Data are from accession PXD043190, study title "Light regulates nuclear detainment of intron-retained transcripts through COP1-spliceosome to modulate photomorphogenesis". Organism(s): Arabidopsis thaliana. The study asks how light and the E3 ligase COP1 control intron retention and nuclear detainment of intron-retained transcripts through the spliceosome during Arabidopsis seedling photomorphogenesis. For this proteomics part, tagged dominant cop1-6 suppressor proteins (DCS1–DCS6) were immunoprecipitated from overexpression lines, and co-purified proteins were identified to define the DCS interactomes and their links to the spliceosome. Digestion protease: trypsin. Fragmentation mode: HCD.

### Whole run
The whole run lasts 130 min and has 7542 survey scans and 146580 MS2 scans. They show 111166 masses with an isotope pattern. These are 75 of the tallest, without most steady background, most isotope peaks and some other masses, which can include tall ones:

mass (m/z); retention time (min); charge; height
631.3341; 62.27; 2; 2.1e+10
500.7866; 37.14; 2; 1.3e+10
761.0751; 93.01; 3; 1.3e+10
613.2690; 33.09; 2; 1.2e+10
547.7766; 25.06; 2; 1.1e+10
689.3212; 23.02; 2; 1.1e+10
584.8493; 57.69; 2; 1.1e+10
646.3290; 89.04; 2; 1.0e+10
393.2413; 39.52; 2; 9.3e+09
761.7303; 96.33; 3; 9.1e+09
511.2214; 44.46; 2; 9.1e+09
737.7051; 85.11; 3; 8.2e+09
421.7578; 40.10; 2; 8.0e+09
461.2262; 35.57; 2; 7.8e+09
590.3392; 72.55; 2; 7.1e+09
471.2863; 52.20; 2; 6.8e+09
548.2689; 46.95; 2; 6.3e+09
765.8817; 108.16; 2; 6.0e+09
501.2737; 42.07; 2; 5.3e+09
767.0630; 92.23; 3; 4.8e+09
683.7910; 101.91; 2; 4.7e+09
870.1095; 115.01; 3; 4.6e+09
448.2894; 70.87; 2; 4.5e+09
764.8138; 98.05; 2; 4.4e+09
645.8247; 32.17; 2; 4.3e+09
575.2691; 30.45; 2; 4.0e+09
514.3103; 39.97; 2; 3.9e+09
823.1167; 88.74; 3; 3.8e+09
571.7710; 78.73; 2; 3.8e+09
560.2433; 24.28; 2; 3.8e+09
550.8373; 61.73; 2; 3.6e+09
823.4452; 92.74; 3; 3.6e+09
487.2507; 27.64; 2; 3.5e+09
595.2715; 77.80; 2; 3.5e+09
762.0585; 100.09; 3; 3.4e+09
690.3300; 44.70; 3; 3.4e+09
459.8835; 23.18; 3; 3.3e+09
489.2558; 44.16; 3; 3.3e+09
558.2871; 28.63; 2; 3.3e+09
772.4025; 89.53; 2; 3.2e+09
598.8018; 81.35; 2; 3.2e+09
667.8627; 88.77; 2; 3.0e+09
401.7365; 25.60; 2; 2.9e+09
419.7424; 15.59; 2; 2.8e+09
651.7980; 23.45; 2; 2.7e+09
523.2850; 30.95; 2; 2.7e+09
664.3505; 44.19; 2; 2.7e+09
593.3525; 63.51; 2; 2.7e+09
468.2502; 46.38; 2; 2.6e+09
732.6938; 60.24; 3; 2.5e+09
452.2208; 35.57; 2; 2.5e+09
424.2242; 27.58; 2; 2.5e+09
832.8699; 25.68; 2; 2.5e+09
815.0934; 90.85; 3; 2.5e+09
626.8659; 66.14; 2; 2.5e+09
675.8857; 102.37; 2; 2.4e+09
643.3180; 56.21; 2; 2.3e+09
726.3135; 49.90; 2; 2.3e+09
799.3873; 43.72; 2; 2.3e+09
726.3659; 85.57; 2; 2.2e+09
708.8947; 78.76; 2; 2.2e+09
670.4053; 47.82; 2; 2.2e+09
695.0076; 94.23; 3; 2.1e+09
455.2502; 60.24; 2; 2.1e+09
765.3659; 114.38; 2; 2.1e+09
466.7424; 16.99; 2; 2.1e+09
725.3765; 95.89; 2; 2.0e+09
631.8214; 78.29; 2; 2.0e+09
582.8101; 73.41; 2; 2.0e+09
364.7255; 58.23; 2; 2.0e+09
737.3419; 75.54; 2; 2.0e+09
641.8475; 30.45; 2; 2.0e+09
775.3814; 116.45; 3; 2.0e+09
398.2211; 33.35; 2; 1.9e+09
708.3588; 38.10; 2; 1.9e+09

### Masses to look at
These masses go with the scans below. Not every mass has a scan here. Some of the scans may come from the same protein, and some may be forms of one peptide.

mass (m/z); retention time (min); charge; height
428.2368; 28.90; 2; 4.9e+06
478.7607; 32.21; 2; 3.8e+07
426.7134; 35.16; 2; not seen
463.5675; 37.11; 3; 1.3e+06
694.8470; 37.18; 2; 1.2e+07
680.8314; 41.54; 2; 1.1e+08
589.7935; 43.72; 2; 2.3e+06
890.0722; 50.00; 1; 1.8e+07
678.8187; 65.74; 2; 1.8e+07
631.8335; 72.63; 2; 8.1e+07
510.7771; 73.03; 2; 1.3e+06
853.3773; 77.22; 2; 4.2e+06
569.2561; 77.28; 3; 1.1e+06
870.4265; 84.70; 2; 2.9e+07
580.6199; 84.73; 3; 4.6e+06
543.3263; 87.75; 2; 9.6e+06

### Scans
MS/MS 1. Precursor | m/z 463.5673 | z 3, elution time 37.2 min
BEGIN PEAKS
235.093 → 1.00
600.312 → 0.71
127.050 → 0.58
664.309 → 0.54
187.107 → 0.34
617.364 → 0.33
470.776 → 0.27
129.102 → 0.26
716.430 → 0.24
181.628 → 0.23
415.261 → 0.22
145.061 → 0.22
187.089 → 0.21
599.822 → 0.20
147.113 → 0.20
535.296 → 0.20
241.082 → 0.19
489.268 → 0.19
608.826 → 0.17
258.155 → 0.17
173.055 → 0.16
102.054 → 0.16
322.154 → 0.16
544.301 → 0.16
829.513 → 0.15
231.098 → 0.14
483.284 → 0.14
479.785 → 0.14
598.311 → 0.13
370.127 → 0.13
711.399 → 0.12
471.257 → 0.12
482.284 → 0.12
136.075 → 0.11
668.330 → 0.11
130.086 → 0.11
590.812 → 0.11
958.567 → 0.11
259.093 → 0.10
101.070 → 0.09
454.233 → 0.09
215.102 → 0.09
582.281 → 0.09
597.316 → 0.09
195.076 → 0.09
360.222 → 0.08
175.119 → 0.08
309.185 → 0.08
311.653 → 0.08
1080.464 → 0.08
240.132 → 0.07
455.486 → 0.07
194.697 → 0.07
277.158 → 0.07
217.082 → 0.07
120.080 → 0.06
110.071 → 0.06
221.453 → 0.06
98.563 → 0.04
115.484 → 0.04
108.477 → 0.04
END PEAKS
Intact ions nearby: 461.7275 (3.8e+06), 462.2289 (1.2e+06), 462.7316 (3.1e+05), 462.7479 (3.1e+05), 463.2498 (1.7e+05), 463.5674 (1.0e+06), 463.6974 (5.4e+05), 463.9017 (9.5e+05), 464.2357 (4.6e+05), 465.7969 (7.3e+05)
Annotated peaks: 147.11 -> y(1) | 360.22 -> y(3) | 489.27 -> y(4) | 617.36 -> y(5) | 309.19 -> y(5)²⁺ | 716.43 -> y(6) | 829.51 -> y(7) | 415.26 -> y(7)²⁺ | 958.57 -> y(8) | 479.79 -> y(8)²⁺ | 544.30 -> y(9)²⁺ | 608.83 -> y(10)²⁺ | 173.06 -> b(2) | 129.10 -> y(1)-H2O | 130.09 -> y(1)-NH3 | 471.26 -> y(4)-H2O | 470.78 -> y(8)-H2O²⁺ | 535.30 -> y(9)-H2O²⁺ | 599.82 -> y(10)-H2O²⁺ | 600.31 -> y(10)-NH3²⁺ | 145.06 -> a(2) | 102.05 -> immonium E
Peptide call: GDEEELVKENVK (prob. 99%)

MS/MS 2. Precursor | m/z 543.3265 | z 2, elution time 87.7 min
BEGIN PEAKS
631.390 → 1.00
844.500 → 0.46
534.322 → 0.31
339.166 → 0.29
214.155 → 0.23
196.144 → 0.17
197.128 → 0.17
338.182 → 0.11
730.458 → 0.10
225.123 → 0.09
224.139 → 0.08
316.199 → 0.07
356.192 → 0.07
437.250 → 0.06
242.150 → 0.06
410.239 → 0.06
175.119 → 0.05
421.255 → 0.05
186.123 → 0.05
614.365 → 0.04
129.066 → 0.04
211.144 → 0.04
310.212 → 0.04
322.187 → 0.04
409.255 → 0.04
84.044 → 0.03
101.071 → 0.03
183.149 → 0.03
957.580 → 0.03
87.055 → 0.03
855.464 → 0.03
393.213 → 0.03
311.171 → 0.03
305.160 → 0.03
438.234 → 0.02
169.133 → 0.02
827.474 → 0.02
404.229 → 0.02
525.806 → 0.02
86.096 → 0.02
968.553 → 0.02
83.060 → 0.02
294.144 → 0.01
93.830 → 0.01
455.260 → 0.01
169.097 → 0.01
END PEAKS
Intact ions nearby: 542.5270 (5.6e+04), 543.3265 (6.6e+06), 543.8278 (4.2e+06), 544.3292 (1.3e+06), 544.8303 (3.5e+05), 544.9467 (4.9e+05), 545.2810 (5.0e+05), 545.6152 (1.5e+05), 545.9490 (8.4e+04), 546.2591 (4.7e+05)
Annotated peaks: 175.12 -> y(1) | 322.19 -> y(2) | 421.26 -> y(3) | 631.39 -> y(5) | 316.20 -> y(5)²⁺ | 730.46 -> y(6) | 844.50 -> y(7) | 957.58 -> y(8) | 242.15 -> b(2) | 356.19 -> b(3) | 455.26 -> b(4) | 305.16 -> y(2)-NH3 | 404.23 -> y(3)-NH3 | 614.37 -> y(5)-NH3 | 827.47 -> y(7)-NH3 | 224.14 -> b(2)-H2O | 225.12 -> b(2)-NH3 | 338.18 -> b(3)-H2O | 339.17 -> b(3)-NH3 | 437.25 -> b(4)-H2O | 438.23 -> b(4)-NH3 | 101.07 -> a(1) | 214.16 -> a(2) | 534.32 -> prec-H2O²⁺ | 169.13 -> int VP-CO | 183.15 -> int PI-CO | 197.13 -> int VP | 211.14 -> int PI | 310.21 -> int VPI | 311.17 -> int NVP | 84.04 -> immonium Q-NH3 | 86.10 -> immonium L/I | 87.06 -> immonium N
Peptide call: QINVPIVFR (prob. 99%)

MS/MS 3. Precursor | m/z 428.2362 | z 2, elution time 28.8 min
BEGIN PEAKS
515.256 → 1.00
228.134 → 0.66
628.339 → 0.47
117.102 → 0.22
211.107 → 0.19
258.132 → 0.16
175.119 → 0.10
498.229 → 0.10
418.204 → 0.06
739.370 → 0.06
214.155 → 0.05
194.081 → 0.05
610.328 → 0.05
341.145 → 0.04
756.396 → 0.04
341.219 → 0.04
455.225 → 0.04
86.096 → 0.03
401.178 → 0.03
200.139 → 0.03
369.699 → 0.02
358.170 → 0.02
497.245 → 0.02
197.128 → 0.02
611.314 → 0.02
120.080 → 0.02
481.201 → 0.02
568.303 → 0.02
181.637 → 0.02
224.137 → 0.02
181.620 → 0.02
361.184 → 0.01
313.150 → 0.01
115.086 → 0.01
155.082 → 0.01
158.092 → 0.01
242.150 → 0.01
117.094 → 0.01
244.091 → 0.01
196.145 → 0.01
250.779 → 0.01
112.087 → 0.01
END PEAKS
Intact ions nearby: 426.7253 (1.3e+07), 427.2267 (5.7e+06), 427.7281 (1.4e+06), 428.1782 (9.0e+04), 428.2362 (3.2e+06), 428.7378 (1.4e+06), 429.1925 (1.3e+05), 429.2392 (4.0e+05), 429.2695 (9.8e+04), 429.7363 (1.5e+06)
Annotated peaks: 175.12 -> y(1) | 361.18 -> y(3) | 418.20 -> y(4) | 515.26 -> y(5) | 258.13 -> y(5)²⁺ | 628.34 -> y(6) | 756.40 -> y(7) | 228.13 -> b(2) | 341.22 -> b(3) | 158.09 -> y(1)-NH3 | 401.18 -> y(4)-NH3 | 497.25 -> y(5)-H2O | 498.23 -> y(5)-NH3 | 610.33 -> y(6)-H2O | 611.31 -> y(6)-NH3 | 739.37 -> y(7)-NH3 | 369.70 -> y(7)-H2O²⁺ | 211.11 -> b(2)-NH3 | 200.14 -> a(2) | 155.08 -> int PG | 214.16 -> int QL-CO | 242.15 -> int QL | 244.09 -> int GGE | 341.15 -> int PGGE | 86.10 -> immonium L/I | 112.09 -> immonium R-NH3
Peptide call: VQLPGGER (prob. 99%)

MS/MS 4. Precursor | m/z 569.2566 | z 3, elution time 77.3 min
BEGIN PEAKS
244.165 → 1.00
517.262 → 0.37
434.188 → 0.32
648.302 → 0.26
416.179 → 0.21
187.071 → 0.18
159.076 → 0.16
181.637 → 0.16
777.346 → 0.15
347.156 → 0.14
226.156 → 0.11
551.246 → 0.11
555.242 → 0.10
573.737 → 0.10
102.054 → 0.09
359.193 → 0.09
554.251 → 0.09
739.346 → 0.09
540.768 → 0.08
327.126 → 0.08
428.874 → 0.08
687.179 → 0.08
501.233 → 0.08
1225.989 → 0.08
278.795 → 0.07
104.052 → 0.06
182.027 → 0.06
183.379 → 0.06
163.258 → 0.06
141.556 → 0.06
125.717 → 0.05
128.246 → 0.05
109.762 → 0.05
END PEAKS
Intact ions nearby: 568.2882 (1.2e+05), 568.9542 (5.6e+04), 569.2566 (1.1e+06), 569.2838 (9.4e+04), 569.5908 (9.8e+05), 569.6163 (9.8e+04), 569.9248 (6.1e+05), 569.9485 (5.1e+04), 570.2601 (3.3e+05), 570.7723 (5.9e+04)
Annotated peaks: 244.17 -> y(2) | 359.19 -> y(3) | 517.26 -> y(5) | 648.30 -> y(6) | 777.35 -> y(7) | 187.07 -> b(2) | 501.23 -> b(5) | 226.16 -> y(2)-H2O | 554.25 -> b(6)-H2O | 555.24 -> b(6)-NH3 | 159.08 -> a(2) | 102.05 -> immonium E | 104.05 -> immonium M
Peptide call: DALNSAIDEEMSADPK (prob. 90%)

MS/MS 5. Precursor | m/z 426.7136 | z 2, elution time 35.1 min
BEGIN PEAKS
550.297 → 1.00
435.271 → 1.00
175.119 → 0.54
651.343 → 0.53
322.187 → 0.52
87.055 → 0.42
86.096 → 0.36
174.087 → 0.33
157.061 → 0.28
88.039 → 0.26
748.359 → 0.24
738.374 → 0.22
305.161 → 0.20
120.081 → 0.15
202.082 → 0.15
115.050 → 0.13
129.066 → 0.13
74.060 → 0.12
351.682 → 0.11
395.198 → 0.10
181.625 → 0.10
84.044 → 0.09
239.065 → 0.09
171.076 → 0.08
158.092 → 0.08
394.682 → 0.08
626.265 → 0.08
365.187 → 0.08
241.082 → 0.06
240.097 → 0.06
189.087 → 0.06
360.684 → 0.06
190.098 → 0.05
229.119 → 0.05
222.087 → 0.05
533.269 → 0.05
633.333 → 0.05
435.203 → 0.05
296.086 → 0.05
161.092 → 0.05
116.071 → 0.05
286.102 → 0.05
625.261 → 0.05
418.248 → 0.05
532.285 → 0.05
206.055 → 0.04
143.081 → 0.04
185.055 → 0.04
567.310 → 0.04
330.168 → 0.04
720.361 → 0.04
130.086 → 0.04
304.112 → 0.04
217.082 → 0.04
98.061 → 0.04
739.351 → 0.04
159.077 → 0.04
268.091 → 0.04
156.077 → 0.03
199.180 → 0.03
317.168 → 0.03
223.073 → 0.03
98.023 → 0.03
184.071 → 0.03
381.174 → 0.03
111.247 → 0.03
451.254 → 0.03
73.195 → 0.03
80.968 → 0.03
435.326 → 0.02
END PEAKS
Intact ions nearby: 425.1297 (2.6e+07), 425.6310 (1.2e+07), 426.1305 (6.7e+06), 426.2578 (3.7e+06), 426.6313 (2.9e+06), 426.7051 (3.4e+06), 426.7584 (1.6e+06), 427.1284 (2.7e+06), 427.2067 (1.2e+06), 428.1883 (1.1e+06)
Annotated peaks: 175.12 -> y(1) | 322.19 -> y(2) | 435.27 -> y(3) | 550.30 -> y(4) | 651.34 -> y(5) | 738.37 -> y(6) | 202.08 -> b(2) | 158.09 -> y(1)-NH3 | 305.16 -> y(2)-NH3 | 418.25 -> y(3)-NH3 | 532.29 -> y(4)-H2O | 533.27 -> y(4)-NH3 | 633.33 -> y(5)-H2O | 317.17 -> y(5)-H2O²⁺ | 720.36 -> y(6)-H2O | 360.68 -> y(6)-H2O²⁺ | 184.07 -> b(2)-H2O | 185.06 -> b(2)-NH3 | 286.10 -> b(3)-NH3 | 87.06 -> a(1) | 174.09 -> a(2) | 161.09 -> int ST-CO | 171.08 -> int ST-H2O | 189.09 -> int ST | 217.08 -> int TD | 229.12 -> int DL | 304.11 -> int STD | 330.17 -> int TDL | 74.06 -> immonium T | 86.10 -> immonium L/I | 88.04 -> immonium D | 120.08 -> immonium F
Peptide call: NSTDLFR (prob. 99%)

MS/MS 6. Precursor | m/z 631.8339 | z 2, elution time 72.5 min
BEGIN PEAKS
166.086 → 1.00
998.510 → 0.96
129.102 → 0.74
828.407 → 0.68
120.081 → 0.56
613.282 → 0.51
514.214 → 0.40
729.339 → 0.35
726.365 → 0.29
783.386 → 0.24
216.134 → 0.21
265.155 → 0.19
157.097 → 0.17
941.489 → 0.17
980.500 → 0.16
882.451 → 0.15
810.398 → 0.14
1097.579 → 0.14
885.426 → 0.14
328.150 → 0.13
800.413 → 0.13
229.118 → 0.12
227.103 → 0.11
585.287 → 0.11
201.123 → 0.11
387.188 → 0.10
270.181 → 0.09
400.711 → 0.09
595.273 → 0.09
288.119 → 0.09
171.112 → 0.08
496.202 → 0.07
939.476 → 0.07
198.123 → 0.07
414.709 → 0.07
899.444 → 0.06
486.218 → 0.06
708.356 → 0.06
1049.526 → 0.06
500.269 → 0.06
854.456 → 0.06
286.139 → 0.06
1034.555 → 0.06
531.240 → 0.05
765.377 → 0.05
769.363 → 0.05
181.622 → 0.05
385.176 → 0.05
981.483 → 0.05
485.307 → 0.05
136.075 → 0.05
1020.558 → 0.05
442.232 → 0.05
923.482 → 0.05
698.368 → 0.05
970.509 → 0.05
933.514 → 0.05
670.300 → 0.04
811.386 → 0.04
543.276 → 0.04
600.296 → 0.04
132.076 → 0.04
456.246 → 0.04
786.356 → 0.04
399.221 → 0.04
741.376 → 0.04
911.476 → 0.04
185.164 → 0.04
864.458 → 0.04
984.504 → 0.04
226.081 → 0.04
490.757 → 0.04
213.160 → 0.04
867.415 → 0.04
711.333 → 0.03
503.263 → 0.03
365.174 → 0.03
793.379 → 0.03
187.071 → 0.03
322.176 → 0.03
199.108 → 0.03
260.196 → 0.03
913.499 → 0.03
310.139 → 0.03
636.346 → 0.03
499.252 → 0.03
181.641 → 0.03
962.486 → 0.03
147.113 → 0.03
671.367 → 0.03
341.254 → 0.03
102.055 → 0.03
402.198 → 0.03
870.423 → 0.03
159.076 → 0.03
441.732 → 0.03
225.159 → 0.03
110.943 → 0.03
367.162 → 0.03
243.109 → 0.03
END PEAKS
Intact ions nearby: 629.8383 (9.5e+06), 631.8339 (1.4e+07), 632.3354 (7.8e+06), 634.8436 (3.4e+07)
Annotated peaks: 166.09 -> y(1) | 265.16 -> y(2) | 322.18 -> y(3) | 216.13 -> b(2) | 442.23 -> b(4) | 543.28 -> b(5) | 600.30 -> b(6) | 729.34 -> b(7) | 365.17 -> b(7)²⁺ | 828.41 -> b(8) | 414.71 -> b(8)²⁺ | 941.49 -> b(9) | 998.51 -> b(10) | 1097.58 -> b(11) | 198.12 -> b(2)-H2O | 199.11 -> b(2)-NH3 | 711.33 -> b(7)-H2O | 810.40 -> b(8)-H2O | 811.39 -> b(8)-NH3 | 923.48 -> b(9)-H2O | 980.50 -> b(10)-H2O | 981.48 -> b(10)-NH3 | 490.76 -> b(10)-H2O²⁺ | 800.41 -> a(8) | 913.50 -> a(9) | 129.10 -> int GV-CO | 157.10 -> int GV | 159.08 -> int TG | 171.11 -> int IG | 185.16 -> int VI-CO | 187.07 -> int GE | 201.12 -> int EV-CO | 213.16 -> int VI | 227.10 -> int PE | 229.12 -> int EV | 270.18 -> int VIG | 286.14 -> int GEV | 288.12 -> int ETG | 310.14 -> int PET-H2O | 328.15 -> int PET | 387.19 -> int TGEV | 399.22 -> int GEVI | 456.25 -> int KPET | 514.21 -> int PETGE | 613.28 -> int PETGEV | 102.06 -> immonium E | 120.08 -> immonium F
Peptide call: SKPETGEVIGVF (prob. 98%)

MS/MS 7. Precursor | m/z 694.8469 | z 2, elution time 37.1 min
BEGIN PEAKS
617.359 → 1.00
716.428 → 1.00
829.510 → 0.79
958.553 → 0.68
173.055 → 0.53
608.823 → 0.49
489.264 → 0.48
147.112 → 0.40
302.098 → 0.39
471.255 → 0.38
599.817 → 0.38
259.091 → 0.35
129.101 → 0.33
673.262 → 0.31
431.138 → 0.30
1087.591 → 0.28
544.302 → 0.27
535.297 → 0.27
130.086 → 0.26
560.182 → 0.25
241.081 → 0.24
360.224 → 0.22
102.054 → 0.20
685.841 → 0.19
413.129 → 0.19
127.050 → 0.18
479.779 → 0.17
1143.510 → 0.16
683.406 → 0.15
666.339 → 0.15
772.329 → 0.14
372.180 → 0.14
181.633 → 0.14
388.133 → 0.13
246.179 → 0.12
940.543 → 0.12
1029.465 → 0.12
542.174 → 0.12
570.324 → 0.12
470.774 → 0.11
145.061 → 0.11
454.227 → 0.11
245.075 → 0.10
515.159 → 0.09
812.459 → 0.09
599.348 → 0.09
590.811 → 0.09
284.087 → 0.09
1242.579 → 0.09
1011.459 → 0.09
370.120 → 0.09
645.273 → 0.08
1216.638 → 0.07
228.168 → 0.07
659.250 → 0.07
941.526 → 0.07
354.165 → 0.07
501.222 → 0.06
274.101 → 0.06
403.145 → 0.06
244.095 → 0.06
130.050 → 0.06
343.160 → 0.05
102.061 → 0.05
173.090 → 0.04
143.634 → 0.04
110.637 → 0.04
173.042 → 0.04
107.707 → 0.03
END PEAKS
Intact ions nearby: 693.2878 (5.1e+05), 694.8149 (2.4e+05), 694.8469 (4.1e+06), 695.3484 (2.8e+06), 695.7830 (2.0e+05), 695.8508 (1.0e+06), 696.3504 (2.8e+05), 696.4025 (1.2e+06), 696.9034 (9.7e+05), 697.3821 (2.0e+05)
The same neutral mass as scan 1, at another charge and at about the same time. The peaks in common include that scan's y(4), y(5), y(6), y(7), y(8), y(8)²⁺, y(9)²⁺ and y(10)²⁺.
Annotated peaks: 147.11 -> y(1) | 246.18 -> y(2) | 360.22 -> y(3) | 489.26 -> y(4) | 617.36 -> y(5) | 716.43 -> y(6) | 829.51 -> y(7) | 958.55 -> y(8) | 479.78 -> y(8)²⁺ | 1087.59 -> y(9) | 544.30 -> y(9)²⁺ | 1216.64 -> y(10) | 608.82 -> y(10)²⁺ | 666.34 -> y(11)²⁺ | 173.06 -> b(2) | 302.10 -> b(3) | 431.14 -> b(4) | 560.18 -> b(5) | 673.26 -> b(6) | 772.33 -> b(7) | 1029.47 -> b(9) | 1143.51 -> b(10) | 1242.58 -> b(11) | 129.10 -> y(1)-H2O | 130.09 -> y(1)-NH3 | 228.17 -> y(2)-H2O | 471.26 -> y(4)-H2O | 599.35 -> y(5)-H2O | 940.54 -> y(8)-H2O | 941.53 -> y(8)-NH3 | 470.77 -> y(8)-H2O²⁺ | 535.30 -> y(9)-H2O²⁺ | 599.82 -> y(10)-H2O²⁺ | 284.09 -> b(3)-H2O | 413.13 -> b(4)-H2O | 542.17 -> b(5)-H2O | 1011.46 -> b(9)-H2O | 145.06 -> a(2) | 274.10 -> a(3) | 403.15 -> a(4) | 645.27 -> a(6) | 685.84 -> prec-H2O²⁺ | 241.08 -> int EE-H2O | 245.08 -> int DE | 259.09 -> int EE | 343.16 -> int ENV | 370.12 -> int EEE-H2O | 388.13 -> int EEE | 102.05 -> immonium E
Peptide call: GDEEELVKENVK (prob. 99%)

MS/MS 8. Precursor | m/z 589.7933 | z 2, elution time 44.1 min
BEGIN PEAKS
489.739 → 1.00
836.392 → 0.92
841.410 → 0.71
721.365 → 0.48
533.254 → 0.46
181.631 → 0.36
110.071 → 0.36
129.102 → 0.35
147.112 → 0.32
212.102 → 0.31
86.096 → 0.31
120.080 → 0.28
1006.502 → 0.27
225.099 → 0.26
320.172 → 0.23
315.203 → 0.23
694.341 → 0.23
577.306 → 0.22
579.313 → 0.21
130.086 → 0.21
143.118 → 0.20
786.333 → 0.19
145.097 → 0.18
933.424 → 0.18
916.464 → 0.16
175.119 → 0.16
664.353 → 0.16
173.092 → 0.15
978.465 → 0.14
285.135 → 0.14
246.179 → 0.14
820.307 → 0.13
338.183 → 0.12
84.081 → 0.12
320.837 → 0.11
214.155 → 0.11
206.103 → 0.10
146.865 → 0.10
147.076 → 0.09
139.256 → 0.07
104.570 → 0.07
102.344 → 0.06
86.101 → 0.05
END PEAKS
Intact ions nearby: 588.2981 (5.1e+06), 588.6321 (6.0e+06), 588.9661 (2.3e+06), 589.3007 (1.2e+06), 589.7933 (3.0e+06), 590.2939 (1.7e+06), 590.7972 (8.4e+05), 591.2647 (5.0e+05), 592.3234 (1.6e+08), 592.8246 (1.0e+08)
Annotated peaks: 147.11 -> y(1) | 246.18 -> y(2) | 579.31 -> y(5) | 694.34 -> y(6) | 841.41 -> y(7) | 978.47 -> y(8) | 489.74 -> y(8)²⁺ | 533.25 -> y(9)²⁺ | 338.18 -> b(3) | 786.33 -> b(7) | 933.42 -> b(8) | 129.10 -> y(1)-H2O | 130.09 -> y(1)-NH3 | 320.17 -> b(3)-H2O | 225.10 -> int SH | 285.14 -> int HF | 84.08 -> immonium K-NH3 | 86.10 -> immonium L/I | 110.07 -> immonium H | 120.08 -> immonium F
Peptide call: ISHFDGEFVK (prob. 99%)

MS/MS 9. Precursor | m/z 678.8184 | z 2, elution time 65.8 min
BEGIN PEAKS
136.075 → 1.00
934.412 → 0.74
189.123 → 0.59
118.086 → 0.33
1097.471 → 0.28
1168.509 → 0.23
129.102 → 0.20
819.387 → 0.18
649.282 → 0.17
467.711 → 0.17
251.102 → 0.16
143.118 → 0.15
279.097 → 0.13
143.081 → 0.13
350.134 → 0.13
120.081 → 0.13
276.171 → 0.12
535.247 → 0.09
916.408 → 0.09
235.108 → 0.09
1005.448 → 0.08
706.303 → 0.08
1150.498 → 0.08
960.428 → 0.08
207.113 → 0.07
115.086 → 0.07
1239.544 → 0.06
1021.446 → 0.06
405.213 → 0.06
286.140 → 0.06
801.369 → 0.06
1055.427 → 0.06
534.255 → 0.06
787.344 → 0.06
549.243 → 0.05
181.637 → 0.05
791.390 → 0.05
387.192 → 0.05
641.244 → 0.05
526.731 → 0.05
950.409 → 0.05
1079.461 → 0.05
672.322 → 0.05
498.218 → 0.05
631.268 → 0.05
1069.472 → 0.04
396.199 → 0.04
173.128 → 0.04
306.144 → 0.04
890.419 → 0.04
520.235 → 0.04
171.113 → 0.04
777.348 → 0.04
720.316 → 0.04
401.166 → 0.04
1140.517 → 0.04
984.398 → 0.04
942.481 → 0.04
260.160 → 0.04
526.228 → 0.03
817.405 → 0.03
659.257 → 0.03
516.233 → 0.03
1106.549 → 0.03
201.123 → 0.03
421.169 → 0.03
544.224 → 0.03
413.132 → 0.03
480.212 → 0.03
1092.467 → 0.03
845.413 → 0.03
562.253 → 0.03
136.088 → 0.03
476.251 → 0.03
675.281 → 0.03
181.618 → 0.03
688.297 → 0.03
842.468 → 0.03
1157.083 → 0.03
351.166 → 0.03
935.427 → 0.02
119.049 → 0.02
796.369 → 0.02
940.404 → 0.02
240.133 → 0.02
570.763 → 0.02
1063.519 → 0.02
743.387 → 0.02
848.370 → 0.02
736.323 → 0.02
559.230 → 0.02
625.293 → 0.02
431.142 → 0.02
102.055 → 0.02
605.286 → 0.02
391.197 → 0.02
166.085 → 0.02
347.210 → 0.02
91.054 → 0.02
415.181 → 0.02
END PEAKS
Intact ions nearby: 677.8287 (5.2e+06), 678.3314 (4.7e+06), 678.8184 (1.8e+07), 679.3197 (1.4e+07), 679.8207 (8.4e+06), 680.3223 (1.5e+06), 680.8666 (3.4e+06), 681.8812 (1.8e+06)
Annotated peaks: 118.09 -> y(1) | 189.12 -> y(2) | 260.16 -> y(3) | 605.29 -> y(11)²⁺ | 276.17 -> b(2) | 405.21 -> b(3) | 534.26 -> b(4) | 649.28 -> b(5) | 706.30 -> b(6) | 819.39 -> b(7) | 934.41 -> b(8) | 467.71 -> b(8)²⁺ | 1097.47 -> b(9) | 549.24 -> b(9)²⁺ | 1168.51 -> b(10) | 1239.54 -> b(11) | 171.11 -> y(2)-H2O | 520.24 -> y(5)-H2O | 631.27 -> b(5)-H2O | 688.30 -> b(6)-H2O | 801.37 -> b(7)-H2O | 916.41 -> b(8)-H2O | 1079.46 -> b(9)-H2O | 1150.50 -> b(10)-H2O | 791.39 -> a(7) | 1140.52 -> a(10) | 115.09 -> int AA-CO | 143.08 -> int AA | 207.11 -> int YA-CO | 235.11 -> int YA | 251.10 -> int DY-CO | 279.10 -> int DY | 286.14 -> int DGI | 306.14 -> int YAA | 350.13 -> int DYA | 401.17 -> int DGID | 415.18 -> int EDGI | 421.17 -> int DYAA | 431.14 -> int EEDG | 102.06 -> immonium E | 120.08 -> immonium F | 136.08 -> immonium Y
Peptide call: FKEEDGIDYAAV (prob. 99%)

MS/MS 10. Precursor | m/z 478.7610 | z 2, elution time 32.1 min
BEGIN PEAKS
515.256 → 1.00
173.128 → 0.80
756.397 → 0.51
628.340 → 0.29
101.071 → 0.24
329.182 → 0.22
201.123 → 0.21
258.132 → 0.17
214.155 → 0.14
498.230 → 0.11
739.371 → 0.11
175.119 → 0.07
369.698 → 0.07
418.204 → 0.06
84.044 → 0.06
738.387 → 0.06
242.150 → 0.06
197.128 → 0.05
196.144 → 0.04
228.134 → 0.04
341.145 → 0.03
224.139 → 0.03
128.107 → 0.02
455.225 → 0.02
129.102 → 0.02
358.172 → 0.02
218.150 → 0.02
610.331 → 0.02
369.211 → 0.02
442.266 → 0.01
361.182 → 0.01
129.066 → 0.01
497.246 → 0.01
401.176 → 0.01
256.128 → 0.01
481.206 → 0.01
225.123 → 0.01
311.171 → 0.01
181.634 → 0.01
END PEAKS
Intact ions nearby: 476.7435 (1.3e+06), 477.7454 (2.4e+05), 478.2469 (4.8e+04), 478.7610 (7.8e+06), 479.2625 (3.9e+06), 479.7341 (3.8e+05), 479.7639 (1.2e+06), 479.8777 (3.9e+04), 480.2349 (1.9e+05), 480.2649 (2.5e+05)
Against scan 3, the neutral mass is about 101.05 Da heavier. Shared peaks include that scan's y(1), y(3), y(4), y(5), y(5)²⁺, y(6) and y(7). Moved by the same mass: that scan's b(2) to 329.18 (b(3) here), b(3) to 442.27 (b(4) here).
Annotated peaks: 175.12 -> y(1) | 361.18 -> y(3) | 418.20 -> y(4) | 515.26 -> y(5) | 258.13 -> y(5)²⁺ | 628.34 -> y(6) | 756.40 -> y(7) | 201.12 -> b(2) | 329.18 -> b(3) | 442.27 -> b(4) | 401.18 -> y(4)-NH3 | 497.25 -> y(5)-H2O | 498.23 -> y(5)-NH3 | 610.33 -> y(6)-H2O | 738.39 -> y(7)-H2O | 739.37 -> y(7)-NH3 | 369.70 -> y(7)-H2O²⁺ | 311.17 -> b(3)-H2O | 173.13 -> a(2) | 214.16 -> int QL-CO | 228.13 -> int VQ | 242.15 -> int QL | 341.15 -> int PGGE | 84.04 -> immonium E-H2O | 101.07 -> immonium Q
Peptide call: TVQLPGGER (prob. 99%)

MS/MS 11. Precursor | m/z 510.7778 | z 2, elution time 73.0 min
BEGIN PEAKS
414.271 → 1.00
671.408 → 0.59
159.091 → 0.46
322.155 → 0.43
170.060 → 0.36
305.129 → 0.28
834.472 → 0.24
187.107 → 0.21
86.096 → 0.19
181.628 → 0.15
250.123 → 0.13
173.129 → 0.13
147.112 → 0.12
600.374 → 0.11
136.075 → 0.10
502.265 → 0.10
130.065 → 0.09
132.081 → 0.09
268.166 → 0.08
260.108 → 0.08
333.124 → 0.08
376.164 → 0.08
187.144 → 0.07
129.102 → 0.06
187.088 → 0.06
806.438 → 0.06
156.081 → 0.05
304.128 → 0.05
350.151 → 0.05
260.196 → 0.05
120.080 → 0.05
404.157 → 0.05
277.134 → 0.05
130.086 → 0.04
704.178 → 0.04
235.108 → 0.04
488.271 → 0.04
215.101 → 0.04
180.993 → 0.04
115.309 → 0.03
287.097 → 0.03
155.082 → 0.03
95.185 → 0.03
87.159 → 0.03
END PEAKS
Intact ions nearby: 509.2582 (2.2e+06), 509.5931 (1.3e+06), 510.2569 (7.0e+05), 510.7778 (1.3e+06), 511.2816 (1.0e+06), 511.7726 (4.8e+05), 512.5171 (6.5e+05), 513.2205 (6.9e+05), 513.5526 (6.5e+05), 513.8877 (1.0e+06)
Annotated peaks: 147.11 -> y(1) | 260.20 -> y(2) | 414.27 -> y(4) | 600.37 -> y(6) | 671.41 -> y(7) | 834.47 -> y(8) | 350.15 -> b(2) | 129.10 -> y(1)-H2O | 130.09 -> y(1)-NH3 | 322.16 -> a(2) | 502.27 -> prec-NH3²⁺ | 155.08 -> int PG | 187.11 -> int SV | 235.11 -> int YA | 268.17 -> int PGL | 86.10 -> immonium L/I | 136.08 -> immonium Y | 159.09 -> immonium W
Peptide call: WYASVPGLK (prob. 99%)

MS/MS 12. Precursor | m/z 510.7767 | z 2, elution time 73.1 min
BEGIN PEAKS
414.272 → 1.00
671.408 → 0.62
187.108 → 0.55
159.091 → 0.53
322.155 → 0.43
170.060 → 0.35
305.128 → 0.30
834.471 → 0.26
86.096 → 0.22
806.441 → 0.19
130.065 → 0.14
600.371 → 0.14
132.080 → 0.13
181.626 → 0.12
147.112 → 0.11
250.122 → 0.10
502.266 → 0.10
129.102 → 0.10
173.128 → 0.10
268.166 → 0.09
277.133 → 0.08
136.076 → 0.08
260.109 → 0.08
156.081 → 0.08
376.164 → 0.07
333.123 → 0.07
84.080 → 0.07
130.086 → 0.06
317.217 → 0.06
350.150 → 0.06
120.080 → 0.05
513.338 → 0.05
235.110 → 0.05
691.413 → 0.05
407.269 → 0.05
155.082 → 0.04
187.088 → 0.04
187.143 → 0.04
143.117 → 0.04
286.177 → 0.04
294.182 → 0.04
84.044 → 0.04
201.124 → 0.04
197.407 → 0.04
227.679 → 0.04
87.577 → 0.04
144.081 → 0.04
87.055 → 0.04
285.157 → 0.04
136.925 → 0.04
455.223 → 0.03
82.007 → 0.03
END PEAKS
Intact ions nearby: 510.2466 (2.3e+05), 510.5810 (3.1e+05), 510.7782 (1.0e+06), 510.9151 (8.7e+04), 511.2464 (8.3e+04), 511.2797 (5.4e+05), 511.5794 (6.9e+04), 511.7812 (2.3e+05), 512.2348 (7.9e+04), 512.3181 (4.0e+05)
Same precursor as scan 11 and at about the same time. Recurring here: that scan's b(2), y(1), y(4), y(6), y(7) and y(8).
Annotated peaks: 147.11 -> y(1) | 317.22 -> y(3) | 414.27 -> y(4) | 513.34 -> y(5) | 600.37 -> y(6) | 671.41 -> y(7) | 834.47 -> y(8) | 350.15 -> b(2) | 129.10 -> y(1)-H2O | 130.09 -> y(1)-NH3 | 322.16 -> a(2) | 502.27 -> prec-NH3²⁺ | 155.08 -> int PG | 187.11 -> int SV | 268.17 -> int PGL | 84.08 -> immonium K-NH3 | 86.10 -> immonium L/I | 136.08 -> immonium Y | 159.09 -> immonium W
Peptide call: WYASVPGLK (prob. 99%)

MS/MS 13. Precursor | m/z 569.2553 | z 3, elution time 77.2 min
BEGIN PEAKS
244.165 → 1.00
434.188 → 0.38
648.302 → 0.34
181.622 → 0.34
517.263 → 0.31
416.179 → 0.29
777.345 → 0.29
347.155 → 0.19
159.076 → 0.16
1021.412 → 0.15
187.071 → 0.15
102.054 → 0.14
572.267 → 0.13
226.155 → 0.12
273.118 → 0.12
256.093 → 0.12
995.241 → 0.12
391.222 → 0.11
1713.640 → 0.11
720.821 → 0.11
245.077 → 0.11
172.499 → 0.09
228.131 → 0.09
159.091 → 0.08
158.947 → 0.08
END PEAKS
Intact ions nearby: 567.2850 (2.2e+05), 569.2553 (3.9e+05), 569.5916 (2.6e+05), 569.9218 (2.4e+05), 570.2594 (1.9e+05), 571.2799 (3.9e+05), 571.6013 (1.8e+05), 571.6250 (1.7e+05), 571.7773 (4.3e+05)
The same precursor as scan 4 and at about the same time. Recurring here: that scan's b(2), y(2), y(5), y(6) and y(7).
Annotated peaks: 244.17 -> y(2) | 517.26 -> y(5) | 648.30 -> y(6) | 777.35 -> y(7) | 1021.41 -> y(9) | 187.07 -> b(2) | 572.27 -> b(6) | 226.16 -> y(2)-H2O | 159.08 -> a(2) | 245.08 -> int DE | 273.12 -> int NSA | 102.05 -> immonium E
Peptide call: DALNSAIDEEMSADPK (prob. 90%)

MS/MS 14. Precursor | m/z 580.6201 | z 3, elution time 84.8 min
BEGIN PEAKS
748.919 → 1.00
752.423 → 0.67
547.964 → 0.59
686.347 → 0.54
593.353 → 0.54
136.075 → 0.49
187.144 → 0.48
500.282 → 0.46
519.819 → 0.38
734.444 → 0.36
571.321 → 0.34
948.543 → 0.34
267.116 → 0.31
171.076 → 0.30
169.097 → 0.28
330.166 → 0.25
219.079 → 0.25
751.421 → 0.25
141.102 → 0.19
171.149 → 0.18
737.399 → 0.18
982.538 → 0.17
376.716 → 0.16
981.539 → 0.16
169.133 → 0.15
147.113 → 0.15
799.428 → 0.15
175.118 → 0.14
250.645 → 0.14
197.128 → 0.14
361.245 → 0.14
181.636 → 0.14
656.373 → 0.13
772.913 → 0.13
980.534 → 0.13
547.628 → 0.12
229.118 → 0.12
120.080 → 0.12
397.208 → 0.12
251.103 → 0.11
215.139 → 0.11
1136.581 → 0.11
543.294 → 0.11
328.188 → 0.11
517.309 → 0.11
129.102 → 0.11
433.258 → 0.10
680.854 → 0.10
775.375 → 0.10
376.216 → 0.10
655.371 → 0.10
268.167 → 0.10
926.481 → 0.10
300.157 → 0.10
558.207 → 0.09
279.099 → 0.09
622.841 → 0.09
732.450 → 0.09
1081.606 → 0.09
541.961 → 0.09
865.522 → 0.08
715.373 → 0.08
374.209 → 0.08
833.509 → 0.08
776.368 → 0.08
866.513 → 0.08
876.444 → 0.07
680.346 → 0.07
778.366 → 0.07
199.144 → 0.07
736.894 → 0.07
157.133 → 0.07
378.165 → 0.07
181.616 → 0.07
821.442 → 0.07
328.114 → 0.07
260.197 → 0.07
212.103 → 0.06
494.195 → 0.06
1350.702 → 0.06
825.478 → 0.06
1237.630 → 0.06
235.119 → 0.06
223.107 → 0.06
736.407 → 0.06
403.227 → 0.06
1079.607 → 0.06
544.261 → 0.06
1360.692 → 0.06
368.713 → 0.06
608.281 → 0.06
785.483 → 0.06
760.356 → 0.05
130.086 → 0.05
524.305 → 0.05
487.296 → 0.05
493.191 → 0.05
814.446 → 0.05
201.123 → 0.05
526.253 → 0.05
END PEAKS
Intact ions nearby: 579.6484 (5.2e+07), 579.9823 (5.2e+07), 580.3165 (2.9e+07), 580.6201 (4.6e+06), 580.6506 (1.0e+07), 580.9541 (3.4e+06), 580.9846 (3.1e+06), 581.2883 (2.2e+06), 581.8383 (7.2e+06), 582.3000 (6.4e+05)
Annotated peaks: 175.12 -> y(1) | 403.23 -> y(3) | 500.28 -> y(4) | 250.65 -> y(4)²⁺ | 571.32 -> y(5) | 686.35 -> y(6) | 799.43 -> y(7) | 199.14 -> b(2) | 328.19 -> b(3) | 544.26 -> b(5) | 778.37 -> b(7) | 526.25 -> b(5)-H2O | 760.36 -> b(7)-H2O | 171.15 -> a(2) | 120.08 -> immonium F | 136.08 -> immonium Y
Peptide call: VVEESFSYLDAPVER (prob. 99%)

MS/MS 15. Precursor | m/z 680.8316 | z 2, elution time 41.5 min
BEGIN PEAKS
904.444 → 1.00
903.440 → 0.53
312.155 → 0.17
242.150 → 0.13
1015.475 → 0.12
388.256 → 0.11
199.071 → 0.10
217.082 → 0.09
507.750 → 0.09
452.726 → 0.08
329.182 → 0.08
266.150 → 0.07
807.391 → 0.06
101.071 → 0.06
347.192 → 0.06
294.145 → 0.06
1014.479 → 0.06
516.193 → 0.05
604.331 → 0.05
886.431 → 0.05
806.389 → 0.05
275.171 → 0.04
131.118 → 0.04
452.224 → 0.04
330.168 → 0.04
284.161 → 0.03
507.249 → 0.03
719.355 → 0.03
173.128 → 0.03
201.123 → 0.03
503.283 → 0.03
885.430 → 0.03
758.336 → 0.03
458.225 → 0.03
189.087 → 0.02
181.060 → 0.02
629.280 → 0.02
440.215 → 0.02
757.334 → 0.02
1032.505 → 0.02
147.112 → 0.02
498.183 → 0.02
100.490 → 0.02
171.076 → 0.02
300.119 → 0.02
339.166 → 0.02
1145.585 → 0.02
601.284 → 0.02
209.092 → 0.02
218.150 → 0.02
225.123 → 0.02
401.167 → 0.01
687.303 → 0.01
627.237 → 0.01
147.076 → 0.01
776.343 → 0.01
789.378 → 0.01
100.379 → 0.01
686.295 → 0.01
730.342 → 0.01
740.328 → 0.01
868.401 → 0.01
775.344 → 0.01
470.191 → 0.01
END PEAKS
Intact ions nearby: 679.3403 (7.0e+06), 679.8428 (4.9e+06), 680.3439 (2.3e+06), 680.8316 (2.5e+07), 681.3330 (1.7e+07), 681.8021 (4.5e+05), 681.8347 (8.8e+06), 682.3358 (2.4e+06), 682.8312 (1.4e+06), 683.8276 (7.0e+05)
Annotated peaks: 147.11 -> y(1) | 218.15 -> y(2) | 275.17 -> y(3) | 388.26 -> y(4) | 503.28 -> y(5) | 604.33 -> y(6) | 719.36 -> y(7) | 806.39 -> y(8) | 903.44 -> y(9) | 452.22 -> y(9)²⁺ | 217.08 -> b(2) | 330.17 -> b(3) | 458.23 -> b(4) | 757.33 -> b(7) | 201.12 -> y(2)-NH3 | 885.43 -> y(9)-H2O | 1014.48 -> y(10)-NH3 | 507.25 -> y(10)-H2O²⁺ | 199.07 -> b(2)-H2O | 312.16 -> b(3)-H2O | 440.22 -> b(4)-H2O | 189.09 -> a(2) | 242.15 -> int LQ | 300.12 -> int PSD | 329.18 -> int SLQ | 401.17 -> int PSDT | 516.19 -> int PSDTD | 629.28 -> int PSDTDL | 101.07 -> immonium Q
Peptide call: ESLQPSDTDLGAK (prob. 99%)

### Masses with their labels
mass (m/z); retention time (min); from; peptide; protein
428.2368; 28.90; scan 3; VQLPGGER; PSBO1 (or a close relative)
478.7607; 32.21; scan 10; TVQLPGGER; PSBO1 (or a close relative)
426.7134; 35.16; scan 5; NSTDLFR; FACE1
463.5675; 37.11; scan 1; GDEEELVKENVK; PSBO1
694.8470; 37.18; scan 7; GDEEELVKENVK; PSBO1
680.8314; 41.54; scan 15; ESLQPSDTDLGAK; PSBO1 (or a close relative)
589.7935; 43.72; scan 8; ISHFDGEFVK; PDIL1-4
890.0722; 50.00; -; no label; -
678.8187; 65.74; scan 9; FKEEDGIDYAAV; PSBO1 (or a close relative)
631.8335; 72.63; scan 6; SKPETGEVIGVF; PSBO1 (or a close relative)
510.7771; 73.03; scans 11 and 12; WYASVPGLK; PDH2
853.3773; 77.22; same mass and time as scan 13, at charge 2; DALNSAIDEEMSADPK; PDH2
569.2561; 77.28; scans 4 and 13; DALNSAIDEEMSADPK; PDH2
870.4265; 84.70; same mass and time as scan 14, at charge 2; VVEESFSYLDAPVER; PDH2
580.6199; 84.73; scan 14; VVEESFSYLDAPVER; PDH2
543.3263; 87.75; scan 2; QINVPIVFR; PDH2

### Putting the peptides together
- Scans 1, 3, 6, 7, 9, 10 and 15: 6 peptides of Oxygen-evolving enhancer protein 1-1, chloroplastic (PSBO1, P23321). These scans cover residues 188-208, 265-276 and 292-316 of its 332 residues. 5 of the peptides could also come from a close relative.
- Scans 2, 4, 11, 12, 13 and 14: 4 peptides of Pyruvate dehydrogenase E1 component subunit beta-1, mitochondrial (PDH2, Q38799). These scans cover residues 40-55, 140-148, 168-176 and 312-326 of its 363 residues.